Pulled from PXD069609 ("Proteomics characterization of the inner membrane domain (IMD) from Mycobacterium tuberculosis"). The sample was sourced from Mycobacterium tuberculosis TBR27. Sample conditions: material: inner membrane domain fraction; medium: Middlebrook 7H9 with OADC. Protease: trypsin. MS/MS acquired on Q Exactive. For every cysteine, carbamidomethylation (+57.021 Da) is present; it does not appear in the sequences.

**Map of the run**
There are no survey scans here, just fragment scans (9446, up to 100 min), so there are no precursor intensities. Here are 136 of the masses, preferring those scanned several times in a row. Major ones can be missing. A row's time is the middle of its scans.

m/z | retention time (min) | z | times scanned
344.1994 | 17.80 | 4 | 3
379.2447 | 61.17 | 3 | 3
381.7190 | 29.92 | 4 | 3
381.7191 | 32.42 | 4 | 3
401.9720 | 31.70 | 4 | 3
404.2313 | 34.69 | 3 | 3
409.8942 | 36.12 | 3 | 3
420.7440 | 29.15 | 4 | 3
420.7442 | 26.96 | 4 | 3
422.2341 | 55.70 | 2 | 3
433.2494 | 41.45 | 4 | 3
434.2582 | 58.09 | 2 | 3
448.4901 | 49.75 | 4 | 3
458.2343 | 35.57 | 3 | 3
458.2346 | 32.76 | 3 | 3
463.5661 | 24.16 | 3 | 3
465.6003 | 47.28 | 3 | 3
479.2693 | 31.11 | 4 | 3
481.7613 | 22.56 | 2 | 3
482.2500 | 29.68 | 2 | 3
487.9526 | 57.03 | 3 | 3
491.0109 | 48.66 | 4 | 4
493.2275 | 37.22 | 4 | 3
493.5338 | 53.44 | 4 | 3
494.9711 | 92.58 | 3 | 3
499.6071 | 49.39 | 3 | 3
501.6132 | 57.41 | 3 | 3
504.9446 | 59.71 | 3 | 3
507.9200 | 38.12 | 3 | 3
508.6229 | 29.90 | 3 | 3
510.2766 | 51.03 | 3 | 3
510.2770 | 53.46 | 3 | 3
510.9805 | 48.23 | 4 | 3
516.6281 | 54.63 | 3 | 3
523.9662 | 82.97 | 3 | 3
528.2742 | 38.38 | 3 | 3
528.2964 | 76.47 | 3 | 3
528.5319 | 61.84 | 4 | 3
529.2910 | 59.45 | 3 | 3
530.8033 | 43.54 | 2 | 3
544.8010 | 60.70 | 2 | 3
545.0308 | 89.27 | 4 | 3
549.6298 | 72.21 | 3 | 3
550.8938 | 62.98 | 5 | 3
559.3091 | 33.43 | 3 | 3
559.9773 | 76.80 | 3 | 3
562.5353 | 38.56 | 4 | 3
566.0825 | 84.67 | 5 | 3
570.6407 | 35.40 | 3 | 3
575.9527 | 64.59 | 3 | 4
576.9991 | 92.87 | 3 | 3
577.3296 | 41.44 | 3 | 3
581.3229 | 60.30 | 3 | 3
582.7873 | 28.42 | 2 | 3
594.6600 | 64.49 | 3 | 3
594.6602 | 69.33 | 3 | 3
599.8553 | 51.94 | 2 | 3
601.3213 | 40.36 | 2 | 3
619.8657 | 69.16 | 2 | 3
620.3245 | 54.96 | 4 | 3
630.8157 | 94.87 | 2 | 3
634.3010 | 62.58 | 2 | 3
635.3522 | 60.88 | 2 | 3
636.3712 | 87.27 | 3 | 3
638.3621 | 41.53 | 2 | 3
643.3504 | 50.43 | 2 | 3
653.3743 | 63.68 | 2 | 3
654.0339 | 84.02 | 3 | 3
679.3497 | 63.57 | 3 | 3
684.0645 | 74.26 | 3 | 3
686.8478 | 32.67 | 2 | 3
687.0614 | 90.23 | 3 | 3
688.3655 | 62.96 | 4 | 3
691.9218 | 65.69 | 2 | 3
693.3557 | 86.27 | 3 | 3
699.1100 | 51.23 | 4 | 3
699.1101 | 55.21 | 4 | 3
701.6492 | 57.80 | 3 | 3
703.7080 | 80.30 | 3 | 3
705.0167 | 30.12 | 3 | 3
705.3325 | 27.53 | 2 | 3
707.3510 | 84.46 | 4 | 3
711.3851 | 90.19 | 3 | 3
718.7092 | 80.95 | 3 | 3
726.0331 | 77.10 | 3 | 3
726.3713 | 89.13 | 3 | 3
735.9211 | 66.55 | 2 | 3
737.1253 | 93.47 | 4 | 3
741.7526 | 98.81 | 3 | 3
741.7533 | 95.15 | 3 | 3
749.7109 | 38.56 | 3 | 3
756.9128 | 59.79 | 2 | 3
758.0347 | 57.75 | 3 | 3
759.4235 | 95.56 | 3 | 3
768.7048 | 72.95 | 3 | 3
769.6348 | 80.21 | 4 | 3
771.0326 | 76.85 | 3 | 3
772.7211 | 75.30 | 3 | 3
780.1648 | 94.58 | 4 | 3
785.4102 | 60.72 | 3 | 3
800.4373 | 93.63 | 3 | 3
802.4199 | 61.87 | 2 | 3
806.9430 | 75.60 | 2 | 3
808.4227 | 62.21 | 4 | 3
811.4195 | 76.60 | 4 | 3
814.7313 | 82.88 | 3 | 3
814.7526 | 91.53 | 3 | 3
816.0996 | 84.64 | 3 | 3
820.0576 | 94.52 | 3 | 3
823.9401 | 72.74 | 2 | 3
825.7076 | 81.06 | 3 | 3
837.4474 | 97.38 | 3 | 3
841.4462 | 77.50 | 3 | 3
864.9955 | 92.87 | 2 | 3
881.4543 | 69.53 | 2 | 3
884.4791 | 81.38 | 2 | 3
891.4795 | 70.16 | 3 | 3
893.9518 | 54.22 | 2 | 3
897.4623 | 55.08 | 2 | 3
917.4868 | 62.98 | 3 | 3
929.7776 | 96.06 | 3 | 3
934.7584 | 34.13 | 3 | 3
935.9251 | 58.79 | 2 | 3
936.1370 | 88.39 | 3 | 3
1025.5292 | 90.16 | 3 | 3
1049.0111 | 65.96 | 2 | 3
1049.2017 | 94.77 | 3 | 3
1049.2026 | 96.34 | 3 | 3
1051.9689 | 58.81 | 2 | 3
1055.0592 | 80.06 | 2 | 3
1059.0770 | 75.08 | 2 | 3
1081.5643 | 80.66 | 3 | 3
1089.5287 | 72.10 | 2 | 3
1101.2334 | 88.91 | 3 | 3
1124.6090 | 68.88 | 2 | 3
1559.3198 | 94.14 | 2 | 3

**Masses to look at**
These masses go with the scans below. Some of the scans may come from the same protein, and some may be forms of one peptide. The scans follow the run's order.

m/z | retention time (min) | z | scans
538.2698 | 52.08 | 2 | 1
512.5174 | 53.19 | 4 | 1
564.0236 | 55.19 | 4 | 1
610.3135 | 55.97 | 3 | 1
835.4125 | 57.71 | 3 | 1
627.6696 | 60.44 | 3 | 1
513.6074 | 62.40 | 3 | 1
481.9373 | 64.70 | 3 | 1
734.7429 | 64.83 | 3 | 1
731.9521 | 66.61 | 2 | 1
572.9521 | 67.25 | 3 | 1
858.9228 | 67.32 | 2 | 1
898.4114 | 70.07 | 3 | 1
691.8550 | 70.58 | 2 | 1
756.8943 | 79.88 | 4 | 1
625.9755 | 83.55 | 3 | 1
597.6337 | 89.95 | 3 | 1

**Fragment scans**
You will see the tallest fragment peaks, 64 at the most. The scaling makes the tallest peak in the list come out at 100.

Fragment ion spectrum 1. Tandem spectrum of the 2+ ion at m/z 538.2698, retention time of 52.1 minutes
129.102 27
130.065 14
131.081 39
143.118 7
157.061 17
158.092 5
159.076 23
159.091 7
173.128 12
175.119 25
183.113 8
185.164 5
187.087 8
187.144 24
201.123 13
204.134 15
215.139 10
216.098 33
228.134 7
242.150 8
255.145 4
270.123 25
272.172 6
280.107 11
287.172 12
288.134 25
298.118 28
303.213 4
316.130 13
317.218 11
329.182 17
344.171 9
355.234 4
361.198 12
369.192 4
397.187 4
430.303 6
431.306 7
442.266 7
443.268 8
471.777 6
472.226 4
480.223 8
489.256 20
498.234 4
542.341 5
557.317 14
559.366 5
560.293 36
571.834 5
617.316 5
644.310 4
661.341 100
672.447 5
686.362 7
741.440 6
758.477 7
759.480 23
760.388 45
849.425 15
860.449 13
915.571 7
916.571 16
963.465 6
Peaks accounted for: y1-NH3+ 158.09 | imm. W 159.09 | y1+ 175.12 | a2+ 288.13 | b2-H2O+ 298.12 | b2+ 316.13 | y2-NH3+ 344.17 | y2+ 361.20 | b3-H2O+ 397.19 | y3-NH3+ 472.23 | y3+ 489.26 | b4-H2O+ 498.23 | y4+ 560.29 | y5-NH3+ 644.31 | y5+ 661.34
Suggested sequence: EWVTAQWR
Probability: 99%
Protein: GDP-mannose-dependent alpha-(1-6)-phosphatidylinositol monomannoside mannosyltransferase (pimB, P9WMZ3)

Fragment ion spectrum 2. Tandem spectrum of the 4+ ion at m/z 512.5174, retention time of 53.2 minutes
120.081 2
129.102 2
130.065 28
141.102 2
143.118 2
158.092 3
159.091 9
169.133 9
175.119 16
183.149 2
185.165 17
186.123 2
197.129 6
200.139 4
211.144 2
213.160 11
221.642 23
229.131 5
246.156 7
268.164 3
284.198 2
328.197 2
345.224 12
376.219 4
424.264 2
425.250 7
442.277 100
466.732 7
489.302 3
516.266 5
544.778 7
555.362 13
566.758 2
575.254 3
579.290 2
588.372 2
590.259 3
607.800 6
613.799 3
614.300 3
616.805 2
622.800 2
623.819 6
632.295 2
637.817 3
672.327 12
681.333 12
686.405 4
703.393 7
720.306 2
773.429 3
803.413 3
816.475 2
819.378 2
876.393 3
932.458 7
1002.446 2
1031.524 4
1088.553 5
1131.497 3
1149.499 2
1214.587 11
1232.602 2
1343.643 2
Peaks accounted for: y1-NH3+ 158.09 | imm. W 159.09 | PV-CO internal 169.13 | y1+ 175.12 | LP-CO internal 183.15 | a2+ 185.17 | PV internal 197.13 | LP internal 211.14 | b2+ 213.16 | y4++ 221.64 | y2-NH3+ 229.13 | y2+ 246.16 | PVA internal 268.16 | b3+ 284.20 | y3-NH3+ 328.20 | y3+ 345.22 | y4-H2O+ 424.26 | y4-NH3+ 425.25 | y4+ 442.28 | b9++ 466.73 | b10++ 516.27 | b11++ 544.78 | y5+ 555.36 | b12++ 637.82 | b13-H2O++ 672.33 | b13++ 681.33 | y6+ 686.41 | y7+ 773.43 | b8+ 803.41 | b9+ 932.46 | b10+ 1031.52 | b11+ 1088.55 | b13-H2O+ 1343.64
Suggested sequence: VLASTHGHEVGWSMLPVAR
Probability: 99%
Protein: GDP-mannose-dependent alpha-(1-6)-phosphatidylinositol monomannoside mannosyltransferase (pimB, P9WMZ3)

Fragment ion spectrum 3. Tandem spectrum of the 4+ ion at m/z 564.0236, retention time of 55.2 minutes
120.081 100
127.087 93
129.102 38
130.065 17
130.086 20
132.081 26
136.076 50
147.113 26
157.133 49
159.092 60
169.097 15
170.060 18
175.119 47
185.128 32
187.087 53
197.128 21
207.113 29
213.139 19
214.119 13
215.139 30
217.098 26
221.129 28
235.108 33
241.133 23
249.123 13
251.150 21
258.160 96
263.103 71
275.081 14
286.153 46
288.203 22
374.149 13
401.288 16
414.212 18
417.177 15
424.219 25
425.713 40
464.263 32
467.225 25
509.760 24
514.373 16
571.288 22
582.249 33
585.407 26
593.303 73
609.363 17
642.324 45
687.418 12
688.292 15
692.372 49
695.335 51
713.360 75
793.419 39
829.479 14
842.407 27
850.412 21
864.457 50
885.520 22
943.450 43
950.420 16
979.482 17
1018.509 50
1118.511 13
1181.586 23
Peaks accounted for: imm. F 120.08 | y1-H2O+ 129.10 | y1-NH3+ 130.09 | imm. Y 136.08 | y1+ 147.11 | imm. W 159.09 | a2+ 258.16 | b2+ 286.15 | VNC internal 374.15 | YHL internal 414.21 | y4+ 424.22 | y8++ 425.71 | y10++ 509.76 | y5+ 571.29 | y6+ 642.32 | y7+ 713.36 | y8+ 850.41 | y10+ 1018.51
Suggested sequence: VWVNCYHLYPAHAAFGGYK
Probability: 99%
Protein: Probable aldehyde dehydrogenase (Rv0458, P9WNY1)

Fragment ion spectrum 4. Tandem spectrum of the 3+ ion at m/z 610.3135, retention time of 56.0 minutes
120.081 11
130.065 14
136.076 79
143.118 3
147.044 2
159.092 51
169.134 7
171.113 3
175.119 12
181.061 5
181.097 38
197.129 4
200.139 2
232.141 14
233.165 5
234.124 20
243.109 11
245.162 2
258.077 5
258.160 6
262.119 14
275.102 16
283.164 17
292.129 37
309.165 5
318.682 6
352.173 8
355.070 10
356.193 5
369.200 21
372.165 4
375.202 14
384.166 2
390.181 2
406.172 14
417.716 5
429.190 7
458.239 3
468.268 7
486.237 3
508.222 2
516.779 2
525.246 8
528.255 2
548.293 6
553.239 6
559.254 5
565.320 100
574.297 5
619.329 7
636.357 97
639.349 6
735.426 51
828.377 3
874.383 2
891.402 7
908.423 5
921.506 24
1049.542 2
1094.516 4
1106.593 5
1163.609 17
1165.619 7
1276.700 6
Peaks accounted for: imm. F 120.08 | imm. Y 136.08 | IG-CO internal 143.12 | imm. W 159.09 | PV-CO internal 169.13 | IG internal 171.11 | y1+ 175.12 | PV internal 197.13 | y2+ 232.14 | NF-CO internal 234.12 | QN internal 243.11 | NF internal 262.12 | b2-NH3+ 275.10 | y5++ 283.16 | b2+ 292.13 | y6++ 318.68 | y3-NH3+ 352.17 | IGGQ internal 356.19 | y3+ 369.20 | GQW internal 372.17 | NFI internal 375.20 | QNF internal 390.18 | b3+ 406.17 | GGQW internal 429.19 | y4+ 468.27 | a4+ 525.25 | y5-NH3+ 548.29 | b4+ 553.24 | y5+ 565.32 | y6-NH3+ 619.33 | y6+ 636.36 | y7+ 735.43 | b8-NH3+ 891.40 | b8+ 908.42 | y8+ 921.51 | b9+ 1094.52 | y10+ 1106.59 | y11+ 1163.61 | y12+ 1276.70
Suggested sequence: YQNFIGGQWVAPVHGR
Probability: 99%
Protein: Probable aldehyde dehydrogenase (Rv0458, P9WNY1)

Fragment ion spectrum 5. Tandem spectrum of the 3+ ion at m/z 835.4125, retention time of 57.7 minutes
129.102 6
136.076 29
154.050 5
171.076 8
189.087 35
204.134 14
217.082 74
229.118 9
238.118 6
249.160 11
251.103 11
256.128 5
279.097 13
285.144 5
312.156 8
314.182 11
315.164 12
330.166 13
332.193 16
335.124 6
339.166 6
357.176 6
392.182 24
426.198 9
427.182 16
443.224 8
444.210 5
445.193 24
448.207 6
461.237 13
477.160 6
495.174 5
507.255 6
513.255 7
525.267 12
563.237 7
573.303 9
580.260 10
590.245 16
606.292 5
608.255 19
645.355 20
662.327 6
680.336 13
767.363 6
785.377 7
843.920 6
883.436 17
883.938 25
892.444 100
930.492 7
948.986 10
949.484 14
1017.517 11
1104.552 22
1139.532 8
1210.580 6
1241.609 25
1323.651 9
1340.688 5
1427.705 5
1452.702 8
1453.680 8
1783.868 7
Peaks accounted for: y1-H2O+ 129.10 | imm. Y 136.08 | a2+ 189.09 | y2+ 204.13 | b2+ 217.08 | LD internal 229.12 | PGT-H2O internal 238.12 | DY-CO internal 251.10 | PGT internal 256.13 | DY internal 279.10 | b3-H2O+ 312.16 | y3-H2O+ 314.18 | y3-NH3+ 315.16 | b3+ 330.17 | y3+ 332.19 | PGTT internal 357.18 | LDY internal 392.18 | b4-H2O+ 427.18 | y4-H2O+ 443.22 | y4-NH3+ 444.21 | b4+ 445.19 | y4+ 461.24 | a5+ 580.26 | b5-H2O+ 590.25 | b5+ 608.26 | y6+ 645.36 | y13-NH3++ 662.33 | y17++ 843.92 | y18-H2O++ 883.44 | y18-NH3++ 883.94 | y18++ 892.44 | y9+ 930.49 | y19++ 948.99 | y19++ isotope 949.48 | y10+ 1017.52 | y11+ 1104.55 | y12+ 1241.61 | y13-NH3+ 1323.65 | y13+ 1340.69 | y14+ 1427.71 | y18+ 1783.87
Suggested sequence: SELDYIPGTTSVHSSGLDALEQGK
Probability: 99%
Protein: Transglutaminase-like superfamily protein (CAB90_02704, A0A2I7W9G2)

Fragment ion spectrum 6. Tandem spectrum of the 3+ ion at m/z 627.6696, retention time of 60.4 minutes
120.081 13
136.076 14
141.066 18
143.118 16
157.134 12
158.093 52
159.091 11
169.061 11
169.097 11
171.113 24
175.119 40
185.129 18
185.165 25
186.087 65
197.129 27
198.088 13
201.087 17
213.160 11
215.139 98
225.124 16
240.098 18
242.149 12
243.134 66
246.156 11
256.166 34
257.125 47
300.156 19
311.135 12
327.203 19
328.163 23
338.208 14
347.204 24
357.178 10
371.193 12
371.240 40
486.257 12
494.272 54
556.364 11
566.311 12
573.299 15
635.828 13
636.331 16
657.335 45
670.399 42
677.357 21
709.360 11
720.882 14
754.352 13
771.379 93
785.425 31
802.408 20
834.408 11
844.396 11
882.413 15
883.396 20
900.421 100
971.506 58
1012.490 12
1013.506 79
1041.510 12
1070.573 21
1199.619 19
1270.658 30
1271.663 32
Peaks accounted for: a2+ 158.09 | imm. W 159.09 | b2-NH3+ 169.06 | y1+ 175.12 | b2+ 186.09 | b3-NH3+ 240.10 | AVA internal 242.15 | AAL internal 256.17 | b3+ 257.13 | VAE internal 300.16 | b4-NH3+ 311.14 | AAAL internal 327.20 | b4+ 328.16 | AVAE internal 371.19 | y3+ 371.24 | y8++ 486.26 | b6-H2O+ 494.27 | y11++ 635.83 | y11++ isotope 636.33 | y6+ 670.40 | y13++ 720.88 | y7+ 785.43 | y8+ 971.51 | y9+ 1070.57 | y10+ 1199.62 | y11+ 1270.66 | y11+ isotope 1271.66
Suggested sequence: NAAALAVAEVWDNGKPVR
Probability: 99%
Protein: Probable aldehyde dehydrogenase (Rv0458, P9WNY1)

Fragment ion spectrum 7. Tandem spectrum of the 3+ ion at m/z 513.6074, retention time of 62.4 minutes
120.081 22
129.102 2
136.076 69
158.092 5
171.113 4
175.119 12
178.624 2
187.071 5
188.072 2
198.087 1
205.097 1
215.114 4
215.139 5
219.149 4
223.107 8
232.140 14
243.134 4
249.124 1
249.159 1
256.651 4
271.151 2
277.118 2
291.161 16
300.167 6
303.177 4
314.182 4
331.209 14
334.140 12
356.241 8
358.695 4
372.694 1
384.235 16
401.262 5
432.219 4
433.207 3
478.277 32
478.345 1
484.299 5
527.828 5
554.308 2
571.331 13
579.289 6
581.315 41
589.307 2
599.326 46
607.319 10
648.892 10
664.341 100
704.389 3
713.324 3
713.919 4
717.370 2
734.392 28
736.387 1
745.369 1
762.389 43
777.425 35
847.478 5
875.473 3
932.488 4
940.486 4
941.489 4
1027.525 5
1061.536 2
Peaks accounted for: imm. F 120.08 | y1-NH3+ 158.09 | GI internal 171.11 | y1+ 175.12 | GE internal 187.07 | GE internal isotope 188.07 | y2-NH3+ 215.11 | y2+ 232.14 | EF-CO internal 249.12 | b5++ 256.65 | b3+ 271.15 | EF internal 277.12 | b6-H2O++ 291.16 | b6++ 300.17 | y3-NH3+ 314.18 | y3+ 331.21 | GEF internal 334.14 | a4+ 356.24 | b7-H2O++ 372.69 | b4+ 384.24 | GEFV internal 433.21 | y4+ 478.28 | a6+ 571.33 | b6-H2O+ 581.32 | y5-H2O+ 589.31 | b6+ 599.33 | y5+ 607.32 | y6+ 664.34 | a7+ 734.39 | b7-NH3+ 745.37 | b7+ 762.39 | y7+ 777.43 | a8+ 847.48 | b8+ 875.47 | b9+ 932.49 | y8+ 940.49 | y8+ isotope 941.49 | y9+ 1027.53 | b10+ 1061.54
Suggested sequence: RGGIQSYLGEFVGR
Probability: 99%
Protein: GDP-mannose-dependent alpha-(1-6)-phosphatidylinositol monomannoside mannosyltransferase (pimB, P9WMZ3)

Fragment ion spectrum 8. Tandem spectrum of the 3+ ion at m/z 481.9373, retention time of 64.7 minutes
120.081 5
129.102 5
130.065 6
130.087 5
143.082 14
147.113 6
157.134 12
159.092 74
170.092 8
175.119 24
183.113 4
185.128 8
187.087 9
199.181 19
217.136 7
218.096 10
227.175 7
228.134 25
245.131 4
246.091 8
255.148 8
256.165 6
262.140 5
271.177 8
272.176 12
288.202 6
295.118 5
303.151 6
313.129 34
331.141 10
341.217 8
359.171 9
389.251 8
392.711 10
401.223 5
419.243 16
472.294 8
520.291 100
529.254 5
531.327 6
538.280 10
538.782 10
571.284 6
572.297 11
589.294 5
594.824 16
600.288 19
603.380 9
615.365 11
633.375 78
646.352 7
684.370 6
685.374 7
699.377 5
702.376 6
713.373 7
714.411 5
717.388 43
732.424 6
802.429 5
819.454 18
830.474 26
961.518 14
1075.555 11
Peaks accounted for: y1-H2O+ 129.10 | y1-NH3+ 130.09 | b2+ 143.08 | y1+ 147.11 | b3+ 256.17 | y2+ 262.14 | y4+ 531.33 | y9++ 538.28 | y9++ isotope 538.78 | y10++ 594.82 | y5+ 646.35 | y6-H2O+ 699.38 | y6+ 717.39 | y7+ 830.47 | y8+ 961.52 | y9+ 1075.56
Suggested sequence: AAILNMIADRIDK
Probability: 99%
Protein: Probable aldehyde dehydrogenase (Rv0458, P9WNY1)
Likely also present: GSWLTMIR, 2+, precursor 482.26. Ions: y1+ 175.12 | y2+ 288.20 | b3+ 331.14 | y3+ 419.24 | y4+ 520.29 | y5+ 633.38 | y6+ 819.45

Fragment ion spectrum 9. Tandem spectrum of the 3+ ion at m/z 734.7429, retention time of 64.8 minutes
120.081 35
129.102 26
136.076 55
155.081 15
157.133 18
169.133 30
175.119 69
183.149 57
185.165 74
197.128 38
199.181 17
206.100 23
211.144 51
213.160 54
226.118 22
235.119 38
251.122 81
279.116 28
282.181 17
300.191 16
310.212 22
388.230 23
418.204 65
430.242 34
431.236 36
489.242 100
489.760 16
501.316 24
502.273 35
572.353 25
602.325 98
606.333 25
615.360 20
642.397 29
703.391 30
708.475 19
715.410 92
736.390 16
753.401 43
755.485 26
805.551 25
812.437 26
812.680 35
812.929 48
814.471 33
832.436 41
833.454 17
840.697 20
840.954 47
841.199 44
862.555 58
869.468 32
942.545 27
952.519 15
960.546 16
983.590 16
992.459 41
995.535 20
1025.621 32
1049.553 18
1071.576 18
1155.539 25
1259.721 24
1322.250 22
Peaks accounted for: imm. Y 136.08 | y1+ 175.12 | a2+ 185.17 | b2+ 213.16 | b3-H2O+ 282.18 | b3+ 300.19 | y4+ 418.20 | y5+ 489.24 | y6+ 602.33 | y7+ 715.41 | y8+ 814.47 | y10+ 942.55 | y19++ 995.54 | y11+ 1071.58
Suggested sequence: VLSYIEIGKQEGAVIIAGGER
Probability: 99%
Protein: Probable aldehyde dehydrogenase (Rv0458, P9WNY1)
Likely also present: IHNVAAFPGAAYCEMALAAAR, 3+, precursor 735.36. Ions: y4+ 388.23 | y5+ 501.32 | y6+ 572.35 | b6+ 606.33 | y7+ 703.39 | b7+ 753.40 | y8+ 832.44 | y9+ 992.46 | b11+ 1049.55 | y10+ 1155.54

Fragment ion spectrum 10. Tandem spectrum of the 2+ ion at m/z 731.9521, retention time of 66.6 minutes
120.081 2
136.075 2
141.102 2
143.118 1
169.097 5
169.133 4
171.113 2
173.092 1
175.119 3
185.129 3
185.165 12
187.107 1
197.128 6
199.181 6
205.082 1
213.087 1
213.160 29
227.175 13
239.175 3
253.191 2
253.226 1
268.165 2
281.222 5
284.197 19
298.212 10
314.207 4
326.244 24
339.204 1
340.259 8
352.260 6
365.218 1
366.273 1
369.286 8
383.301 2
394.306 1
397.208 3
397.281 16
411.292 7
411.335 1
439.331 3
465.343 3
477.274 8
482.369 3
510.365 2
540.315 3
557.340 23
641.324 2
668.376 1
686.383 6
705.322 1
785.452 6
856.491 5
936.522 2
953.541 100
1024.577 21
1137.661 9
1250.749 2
Peaks accounted for: AP-CO internal 141.10 | AV-CO internal 143.12 | AP internal 169.10 | AV internal 171.11 | y1+ 175.12 | LA internal 185.13 | a2+ 185.17 | LL-CO internal 199.18 | b2+ 213.16 | LL internal 227.18 | PAV internal 268.17 | LLA internal 298.21 | b3+ 326.24 | APAV internal 339.20 | LLL internal 340.26 | PAVE internal 397.21 | LLLA internal 411.29 | a4+ 411.34 | b4+ 439.33 | y9++ 477.27 | a5+ 482.37 | b5+ 510.37 | y5-NH3+ 540.32 | y5+ 557.34 | y6-H2O+ 668.38 | y6+ 686.38 | y7+ 785.45 | y8+ 856.49 | y9-NH3+ 936.52 | y9+ 953.54 | y10+ 1024.58 | y11+ 1137.66 | y12+ 1250.75
Suggested sequence: VLLLAPAVEPALTR
Probability: 99%
Protein: Transcriptional regulator (ERS007679_04020, A0A0U0S744)

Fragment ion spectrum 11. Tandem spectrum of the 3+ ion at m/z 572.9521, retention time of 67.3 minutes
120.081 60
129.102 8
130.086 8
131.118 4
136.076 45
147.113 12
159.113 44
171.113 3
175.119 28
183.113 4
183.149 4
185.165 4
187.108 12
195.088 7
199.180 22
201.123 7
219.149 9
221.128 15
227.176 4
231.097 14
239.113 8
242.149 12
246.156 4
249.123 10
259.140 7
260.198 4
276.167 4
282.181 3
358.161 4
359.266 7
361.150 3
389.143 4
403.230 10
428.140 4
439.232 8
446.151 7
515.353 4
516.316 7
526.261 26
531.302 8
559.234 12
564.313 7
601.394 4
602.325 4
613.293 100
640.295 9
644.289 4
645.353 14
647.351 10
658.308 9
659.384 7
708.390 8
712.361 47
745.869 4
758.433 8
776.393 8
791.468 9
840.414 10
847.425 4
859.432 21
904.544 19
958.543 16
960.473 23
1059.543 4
Peaks accounted for: imm. F 120.08 | imm. Y 136.08 | VS-CO internal 159.11 | b2+ 171.11 | y1+ 175.12 | VT-H2O internal 183.11 | VS internal 187.11 | VT internal 201.12 | TF-CO internal 221.13 | TF internal 249.12 | y2-NH3+ 259.14 | y2+ 276.17 | y3+ 439.23 | y4+ 526.26 | b6+ 559.23 | y5+ 613.29 | b7-H2O+ 640.30 | b7+ 658.31 | y6+ 712.36 | b9-H2O+ 840.41 | y7+ 859.43 | y8+ 960.47 | y9+ 1059.54
Suggested sequence: IGDGTDVVTFVSSYTR
Probability: 99%
Protein: GDP-mannose-dependent alpha-(1-6)-phosphatidylinositol monomannoside mannosyltransferase (pimB, P9WMZ3)
Likely also present: PIATPEVYAEMLGQAK, 3+, precursor 573.30. Ions: y1+ 147.11 | b3+ 282.18 | y4+ 403.23 | y5+ 516.32 | y6+ 647.35 | b7+ 708.39 | y7+ 776.39 | y8+ 847.43

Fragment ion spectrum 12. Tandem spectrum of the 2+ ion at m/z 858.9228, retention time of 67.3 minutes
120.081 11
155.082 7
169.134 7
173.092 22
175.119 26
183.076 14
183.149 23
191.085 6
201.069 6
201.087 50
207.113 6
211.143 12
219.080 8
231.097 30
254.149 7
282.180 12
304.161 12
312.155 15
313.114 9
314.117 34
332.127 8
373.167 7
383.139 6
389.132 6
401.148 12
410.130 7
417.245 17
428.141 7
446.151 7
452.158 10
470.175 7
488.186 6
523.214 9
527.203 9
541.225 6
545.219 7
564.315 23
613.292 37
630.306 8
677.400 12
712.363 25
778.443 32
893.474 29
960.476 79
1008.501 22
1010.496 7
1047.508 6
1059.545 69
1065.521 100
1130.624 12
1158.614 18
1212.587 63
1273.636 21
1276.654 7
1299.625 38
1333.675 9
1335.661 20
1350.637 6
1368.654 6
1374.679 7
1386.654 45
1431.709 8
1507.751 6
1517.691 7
The same neutral mass as scan 11, in a different charge state and at about the same time. Recurring here: scan 11's y1+, y5+, y6+, y8+ and y9+.
Peaks accounted for: imm. F 120.08 | y1+ 175.12 | GTDV internal 373.17 | DGTD internal 389.13 | b6-H2O+ 541.23 | y5+ 613.29 | y6+ 712.36 | y8+ 960.48 | y9+ 1059.55 | y10+ 1158.61 | y11+ 1273.64 | y12+ 1374.68 | y13+ 1431.71
Suggested sequence: IGDGTDVVTFVSSYTR
Probability: 99%
Protein: GDP-mannose-dependent alpha-(1-6)-phosphatidylinositol monomannoside mannosyltransferase (pimB, P9WMZ3)
Likely also present: EAMSSFGDDTLFLER, 2+, precursor 859.39. Ions: b2+ 201.09 | y2+ 304.16 | b3+ 332.13 | y3+ 417.25 | y4+ 564.32 | y5+ 677.40 | y6+ 778.44 | y7+ 893.47 | y8+ 1008.50 | y9+ 1065.52 | y10+ 1212.59 | y11+ 1299.63 | y12+ 1386.65 | y13+ 1517.69

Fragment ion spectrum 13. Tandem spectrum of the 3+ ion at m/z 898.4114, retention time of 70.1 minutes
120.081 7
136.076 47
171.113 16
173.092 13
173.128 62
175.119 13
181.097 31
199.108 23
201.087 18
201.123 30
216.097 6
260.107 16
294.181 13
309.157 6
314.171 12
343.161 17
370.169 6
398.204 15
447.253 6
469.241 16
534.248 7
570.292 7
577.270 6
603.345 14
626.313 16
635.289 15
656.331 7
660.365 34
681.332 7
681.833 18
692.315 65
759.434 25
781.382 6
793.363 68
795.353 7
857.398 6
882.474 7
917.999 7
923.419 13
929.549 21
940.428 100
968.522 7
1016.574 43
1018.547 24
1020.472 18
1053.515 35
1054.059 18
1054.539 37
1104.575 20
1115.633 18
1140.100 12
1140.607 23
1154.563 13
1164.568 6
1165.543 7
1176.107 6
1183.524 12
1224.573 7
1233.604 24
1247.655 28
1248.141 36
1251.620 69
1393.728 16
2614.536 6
Peaks accounted for: imm. F 120.08 | imm. Y 136.08 | LG internal 171.11 | a2+ 173.09 | LS-CO internal 173.13 | y1+ 175.12 | PT-H2O internal 181.10 | PT internal 199.11 | b2+ 201.09 | LS internal 201.12 | TN internal 216.10 | MQ internal 260.11 | b3+ 314.17 | LGGD internal 343.16 | y4+ 534.25 | y11++ 626.31 | y5+ 635.29 | b7+ 656.33 | y12-H2O++ 681.33 | y12-NH3++ 681.83 | y6+ 692.32 | y7+ 793.36 | b10+ 857.40 | y8-NH3+ 923.42 | y8+ 940.43 | b11+ 1020.47 | y9+ 1053.52 | y10+ 1154.56 | b12+ 1183.52 | y11-H2O+ 1233.60 | y11+ 1251.62
Suggested sequence: AELGGDLSGGYYMQPTIFTGTNNMR
Probability: 99%
Protein: Probable aldehyde dehydrogenase (Rv0458, P9WNY1)

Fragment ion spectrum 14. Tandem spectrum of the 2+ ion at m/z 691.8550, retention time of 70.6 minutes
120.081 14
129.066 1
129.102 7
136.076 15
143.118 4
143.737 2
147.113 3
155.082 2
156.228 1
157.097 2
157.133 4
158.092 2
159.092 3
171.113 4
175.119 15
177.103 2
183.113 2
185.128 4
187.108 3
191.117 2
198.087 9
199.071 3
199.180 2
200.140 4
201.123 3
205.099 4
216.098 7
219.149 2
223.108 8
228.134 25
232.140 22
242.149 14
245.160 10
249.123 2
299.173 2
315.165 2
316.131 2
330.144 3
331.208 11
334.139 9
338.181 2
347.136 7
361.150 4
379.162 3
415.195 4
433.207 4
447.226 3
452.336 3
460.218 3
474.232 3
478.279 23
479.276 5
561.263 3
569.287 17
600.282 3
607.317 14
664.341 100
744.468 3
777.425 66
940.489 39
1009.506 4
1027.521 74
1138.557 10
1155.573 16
Against scan 7, the neutral mass is about 156.10 Da lighter. Shared peaks include scan 7's y2+, y3+, y4+, y5+, y6+, y7+, y8+ and y9+. Moved by the same mass: that scan's b4+ to 228.13 (b3+ here).
Peaks accounted for: imm. F 120.08 | VG-CO internal 129.10 | imm. Y 136.08 | GI-CO internal 143.12 | VG internal 157.10 | y1-NH3+ 158.09 | GI internal 171.11 | y1+ 175.12 | QS-H2O internal 198.09 | a3+ 200.14 | QS internal 216.10 | b3+ 228.13 | y2+ 232.14 | IQ internal 242.15 | GIQ internal 299.17 | GEF-H2O internal 316.13 | y3+ 331.21 | GEF internal 334.14 | b4-H2O+ 338.18 | QSY-H2O internal 361.15 | QSY internal 379.16 | GEFV internal 433.21 | LGEF internal 447.23 | y4+ 478.28 | y4+ isotope 479.28 | y10-H2O++ 569.29 | y5+ 607.32 | y6+ 664.34 | y7+ 777.43 | y8+ 940.49 | y9-H2O+ 1009.51 | y9+ 1027.52 | y10-NH3+ 1138.56 | y10+ 1155.57
Suggested sequence: GGIQSYLGEFVGR
Probability: 99%
Protein: GDP-mannose-dependent alpha-(1-6)-phosphatidylinositol monomannoside mannosyltransferase (pimB, P9WMZ3)

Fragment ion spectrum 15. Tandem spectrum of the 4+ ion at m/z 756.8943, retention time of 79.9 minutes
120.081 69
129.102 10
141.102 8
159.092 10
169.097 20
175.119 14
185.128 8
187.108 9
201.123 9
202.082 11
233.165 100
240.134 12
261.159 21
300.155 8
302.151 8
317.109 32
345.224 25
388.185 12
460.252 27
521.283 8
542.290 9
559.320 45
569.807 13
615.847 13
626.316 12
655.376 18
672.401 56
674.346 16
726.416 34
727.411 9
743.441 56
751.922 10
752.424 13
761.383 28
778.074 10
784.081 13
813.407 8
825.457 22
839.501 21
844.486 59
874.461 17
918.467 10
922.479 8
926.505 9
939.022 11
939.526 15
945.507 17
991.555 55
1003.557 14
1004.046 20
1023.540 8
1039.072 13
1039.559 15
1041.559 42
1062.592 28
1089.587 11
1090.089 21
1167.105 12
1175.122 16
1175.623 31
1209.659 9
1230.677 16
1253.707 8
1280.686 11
Peaks accounted for: imm. F 120.08 | y1-H2O+ 129.10 | SGG internal 202.08 | a2+ 233.17 | b2+ 261.16 | SGGD internal 317.11 | y15++ 751.92 | y15++ isotope 752.42 | y9+ 813.41 | y16++ 825.46 | y18++ 939.02 | y18++ isotope 939.53 | y19++ 1003.56 | y19++ isotope 1004.05 | y11-NH3+ 1023.54 | y20++ 1039.07 | y20++ isotope 1039.56 | y21++ 1089.59 | y21++ isotope 1090.09 | y23++ 1175.12 | y23++ isotope 1175.62
Suggested sequence: FISGGDVGNTAENIFHLVLARPEGAGPGTK
Probability: 90%
Protein: Broad-specificity linear acyl-CoA dehydrogenase FadE5 (acrC_2, A0AA44RKQ6)
Likely also present: KNLADIAISDPAAFTALVDVAR, 3+, precursor 757.75. Ions: y1+ 175.12 | y3+ 345.22 | y4+ 460.25 | b5+ 542.29 | y5+ 559.32 | b6+ 655.38 | y6+ 672.40 | b7+ 726.42 | y7+ 743.44 | b8+ 839.50 | y8+ 844.49 | y9+ 991.56 | b10+ 1041.56 | y10+ 1062.59 | b12+ 1209.66 | y12+ 1230.68 | b13+ 1280.69

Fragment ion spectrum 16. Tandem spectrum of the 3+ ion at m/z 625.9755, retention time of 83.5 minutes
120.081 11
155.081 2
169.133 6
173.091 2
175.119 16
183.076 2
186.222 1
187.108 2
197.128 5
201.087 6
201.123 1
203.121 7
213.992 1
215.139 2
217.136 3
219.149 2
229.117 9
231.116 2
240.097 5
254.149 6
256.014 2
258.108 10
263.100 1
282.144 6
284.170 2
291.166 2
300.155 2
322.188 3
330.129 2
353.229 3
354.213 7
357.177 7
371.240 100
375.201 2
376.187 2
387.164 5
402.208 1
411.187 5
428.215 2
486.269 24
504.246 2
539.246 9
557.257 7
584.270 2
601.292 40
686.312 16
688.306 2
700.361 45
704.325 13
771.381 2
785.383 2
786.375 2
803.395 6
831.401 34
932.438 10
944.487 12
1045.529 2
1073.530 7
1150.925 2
Peaks accounted for: imm. F 120.08 | PV-CO internal 169.13 | a2+ 173.09 | y1+ 175.12 | b2-H2O+ 183.08 | PV internal 197.13 | b2+ 201.09 | VE-CO internal 201.12 | MV-CO internal 203.12 | VE internal 229.12 | MV internal 231.12 | EQ-H2O internal 240.10 | EQ internal 258.11 | b3-H2O+ 282.14 | b3+ 300.16 | VDD internal 330.13 | y3-H2O+ 353.23 | y3-NH3+ 354.21 | VEQ internal 357.18 | y3+ 371.24 | QFV internal 375.20 | FVE internal 376.19 | b4-H2O+ 411.19 | AVEQ internal 428.22 | y4+ 486.27 | VEQF internal 504.25 | b5-H2O+ 539.25 | b5+ 557.26 | y5-NH3+ 584.27 | y5+ 601.29 | b6-H2O+ 686.31 | y6+ 700.36 | b6+ 704.33 | b7-H2O+ 785.38 | b7-NH3+ 786.38 | b7+ 803.40 | y7+ 831.40 | b8+ 932.44 | y8+ 944.49 | b9+ 1045.53 | y9+ 1073.53
Suggested sequence: EAVEQFVELMVDDPVR
Probability: 99%
Protein: Transcriptional regulator (ERS007679_04020, A0A0U0S744)

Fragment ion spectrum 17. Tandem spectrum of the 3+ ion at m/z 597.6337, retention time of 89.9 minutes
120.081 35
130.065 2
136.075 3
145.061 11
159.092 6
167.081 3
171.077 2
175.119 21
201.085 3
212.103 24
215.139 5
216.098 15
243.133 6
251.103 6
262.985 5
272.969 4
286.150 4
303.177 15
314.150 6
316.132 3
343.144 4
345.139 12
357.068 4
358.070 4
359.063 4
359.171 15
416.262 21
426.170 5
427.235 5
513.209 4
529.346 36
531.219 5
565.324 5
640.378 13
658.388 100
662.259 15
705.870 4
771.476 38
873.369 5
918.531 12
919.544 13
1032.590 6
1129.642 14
Peaks accounted for: imm. F 120.08 | b2+ 145.06 | imm. W 159.09 | y1+ 175.12 | AE internal 201.09 | PN internal 212.10 | IE-CO internal 215.14 | b3+ 216.10 | IE internal 243.13 | y2-NH3+ 286.15 | y2+ 303.18 | EW internal 316.13 | MPN internal 343.14 | b4+ 345.14 | PNF internal 359.17 | y3+ 416.26 | b5-H2O+ 513.21 | y4+ 529.35 | b5+ 531.22 | y9++ 565.32 | y5-H2O+ 640.38 | y5+ 658.39 | b6+ 662.26 | y6+ 771.48 | y7+ 918.53 | y7+ isotope 919.54 | y8+ 1032.59 | y9+ 1129.64
Suggested sequence: SGAEWMPNFIELLQR
Probability: 99%
Protein: Transcriptional regulator (ERS007679_04020, A0A0U0S744)

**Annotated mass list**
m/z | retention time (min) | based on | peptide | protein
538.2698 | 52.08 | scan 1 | EWVTAQWR | pimB
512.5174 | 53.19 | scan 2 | VLASTHGHEVGWSMLPVAR | pimB
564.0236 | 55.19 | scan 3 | VWVNCYHLYPAHAAFGGYK | Rv0458
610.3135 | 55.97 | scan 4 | YQNFIGGQWVAPVHGR | Rv0458
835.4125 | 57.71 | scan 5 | SELDYIPGTTSVHSSGLDALEQGK | Transglutaminase-like superfamily protein (A0A2I7W9G2)
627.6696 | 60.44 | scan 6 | NAAALAVAEVWDNGKPVR | Rv0458
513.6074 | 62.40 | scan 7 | RGGIQSYLGEFVGR | pimB
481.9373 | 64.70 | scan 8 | AAILNMIADRIDK | Rv0458
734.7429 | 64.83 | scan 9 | VLSYIEIGKQEGAVIIAGGER | Rv0458
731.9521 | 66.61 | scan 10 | VLLLAPAVEPALTR | Transcriptional regulator (A0A0U0S744)
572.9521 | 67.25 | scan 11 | IGDGTDVVTFVSSYTR | pimB
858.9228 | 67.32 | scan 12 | IGDGTDVVTFVSSYTR | pimB
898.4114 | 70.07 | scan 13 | AELGGDLSGGYYMQPTIFTGTNNMR | Rv0458
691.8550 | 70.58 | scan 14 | GGIQSYLGEFVGR | pimB
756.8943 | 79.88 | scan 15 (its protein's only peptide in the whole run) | FISGGDVGNTAENIFHLVLARPEGAGPGTK | Broad-specificity linear acyl-CoA dehydrogenase FadE5 (A0AA44RKQ6) (rests on one peptide)
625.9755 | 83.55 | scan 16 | EAVEQFVELMVDDPVR | Transcriptional regulator (A0A0U0S744)
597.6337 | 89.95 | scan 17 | SGAEWMPNFIELLQR | Transcriptional regulator (A0A0U0S744)

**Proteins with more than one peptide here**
- Scans 1, 2, 7, 11, 12 and 14: 5 peptides of GDP-mannose-dependent alpha-(1-6)-phosphatidylinositol monomannoside mannosyltransferase (pimB, P9WMZ3). These scans cover residues 15-28, 114-132, 138-153 and 359-366 of its 385 residues.
- Scans 3, 4, 6, 8, 9 and 13: 6 peptides of Probable aldehyde dehydrogenase (Rv0458, P9WNY1). These scans cover residues 20-35, 82-112, 353-398 and 455-473 of its 507 residues.
- Scans 10, 16 and 17: 3 peptides of Transcriptional regulator (ERS007679_04020, A0A0U0S744). These scans cover residues 98-113 and 116-144 of its 219 residues.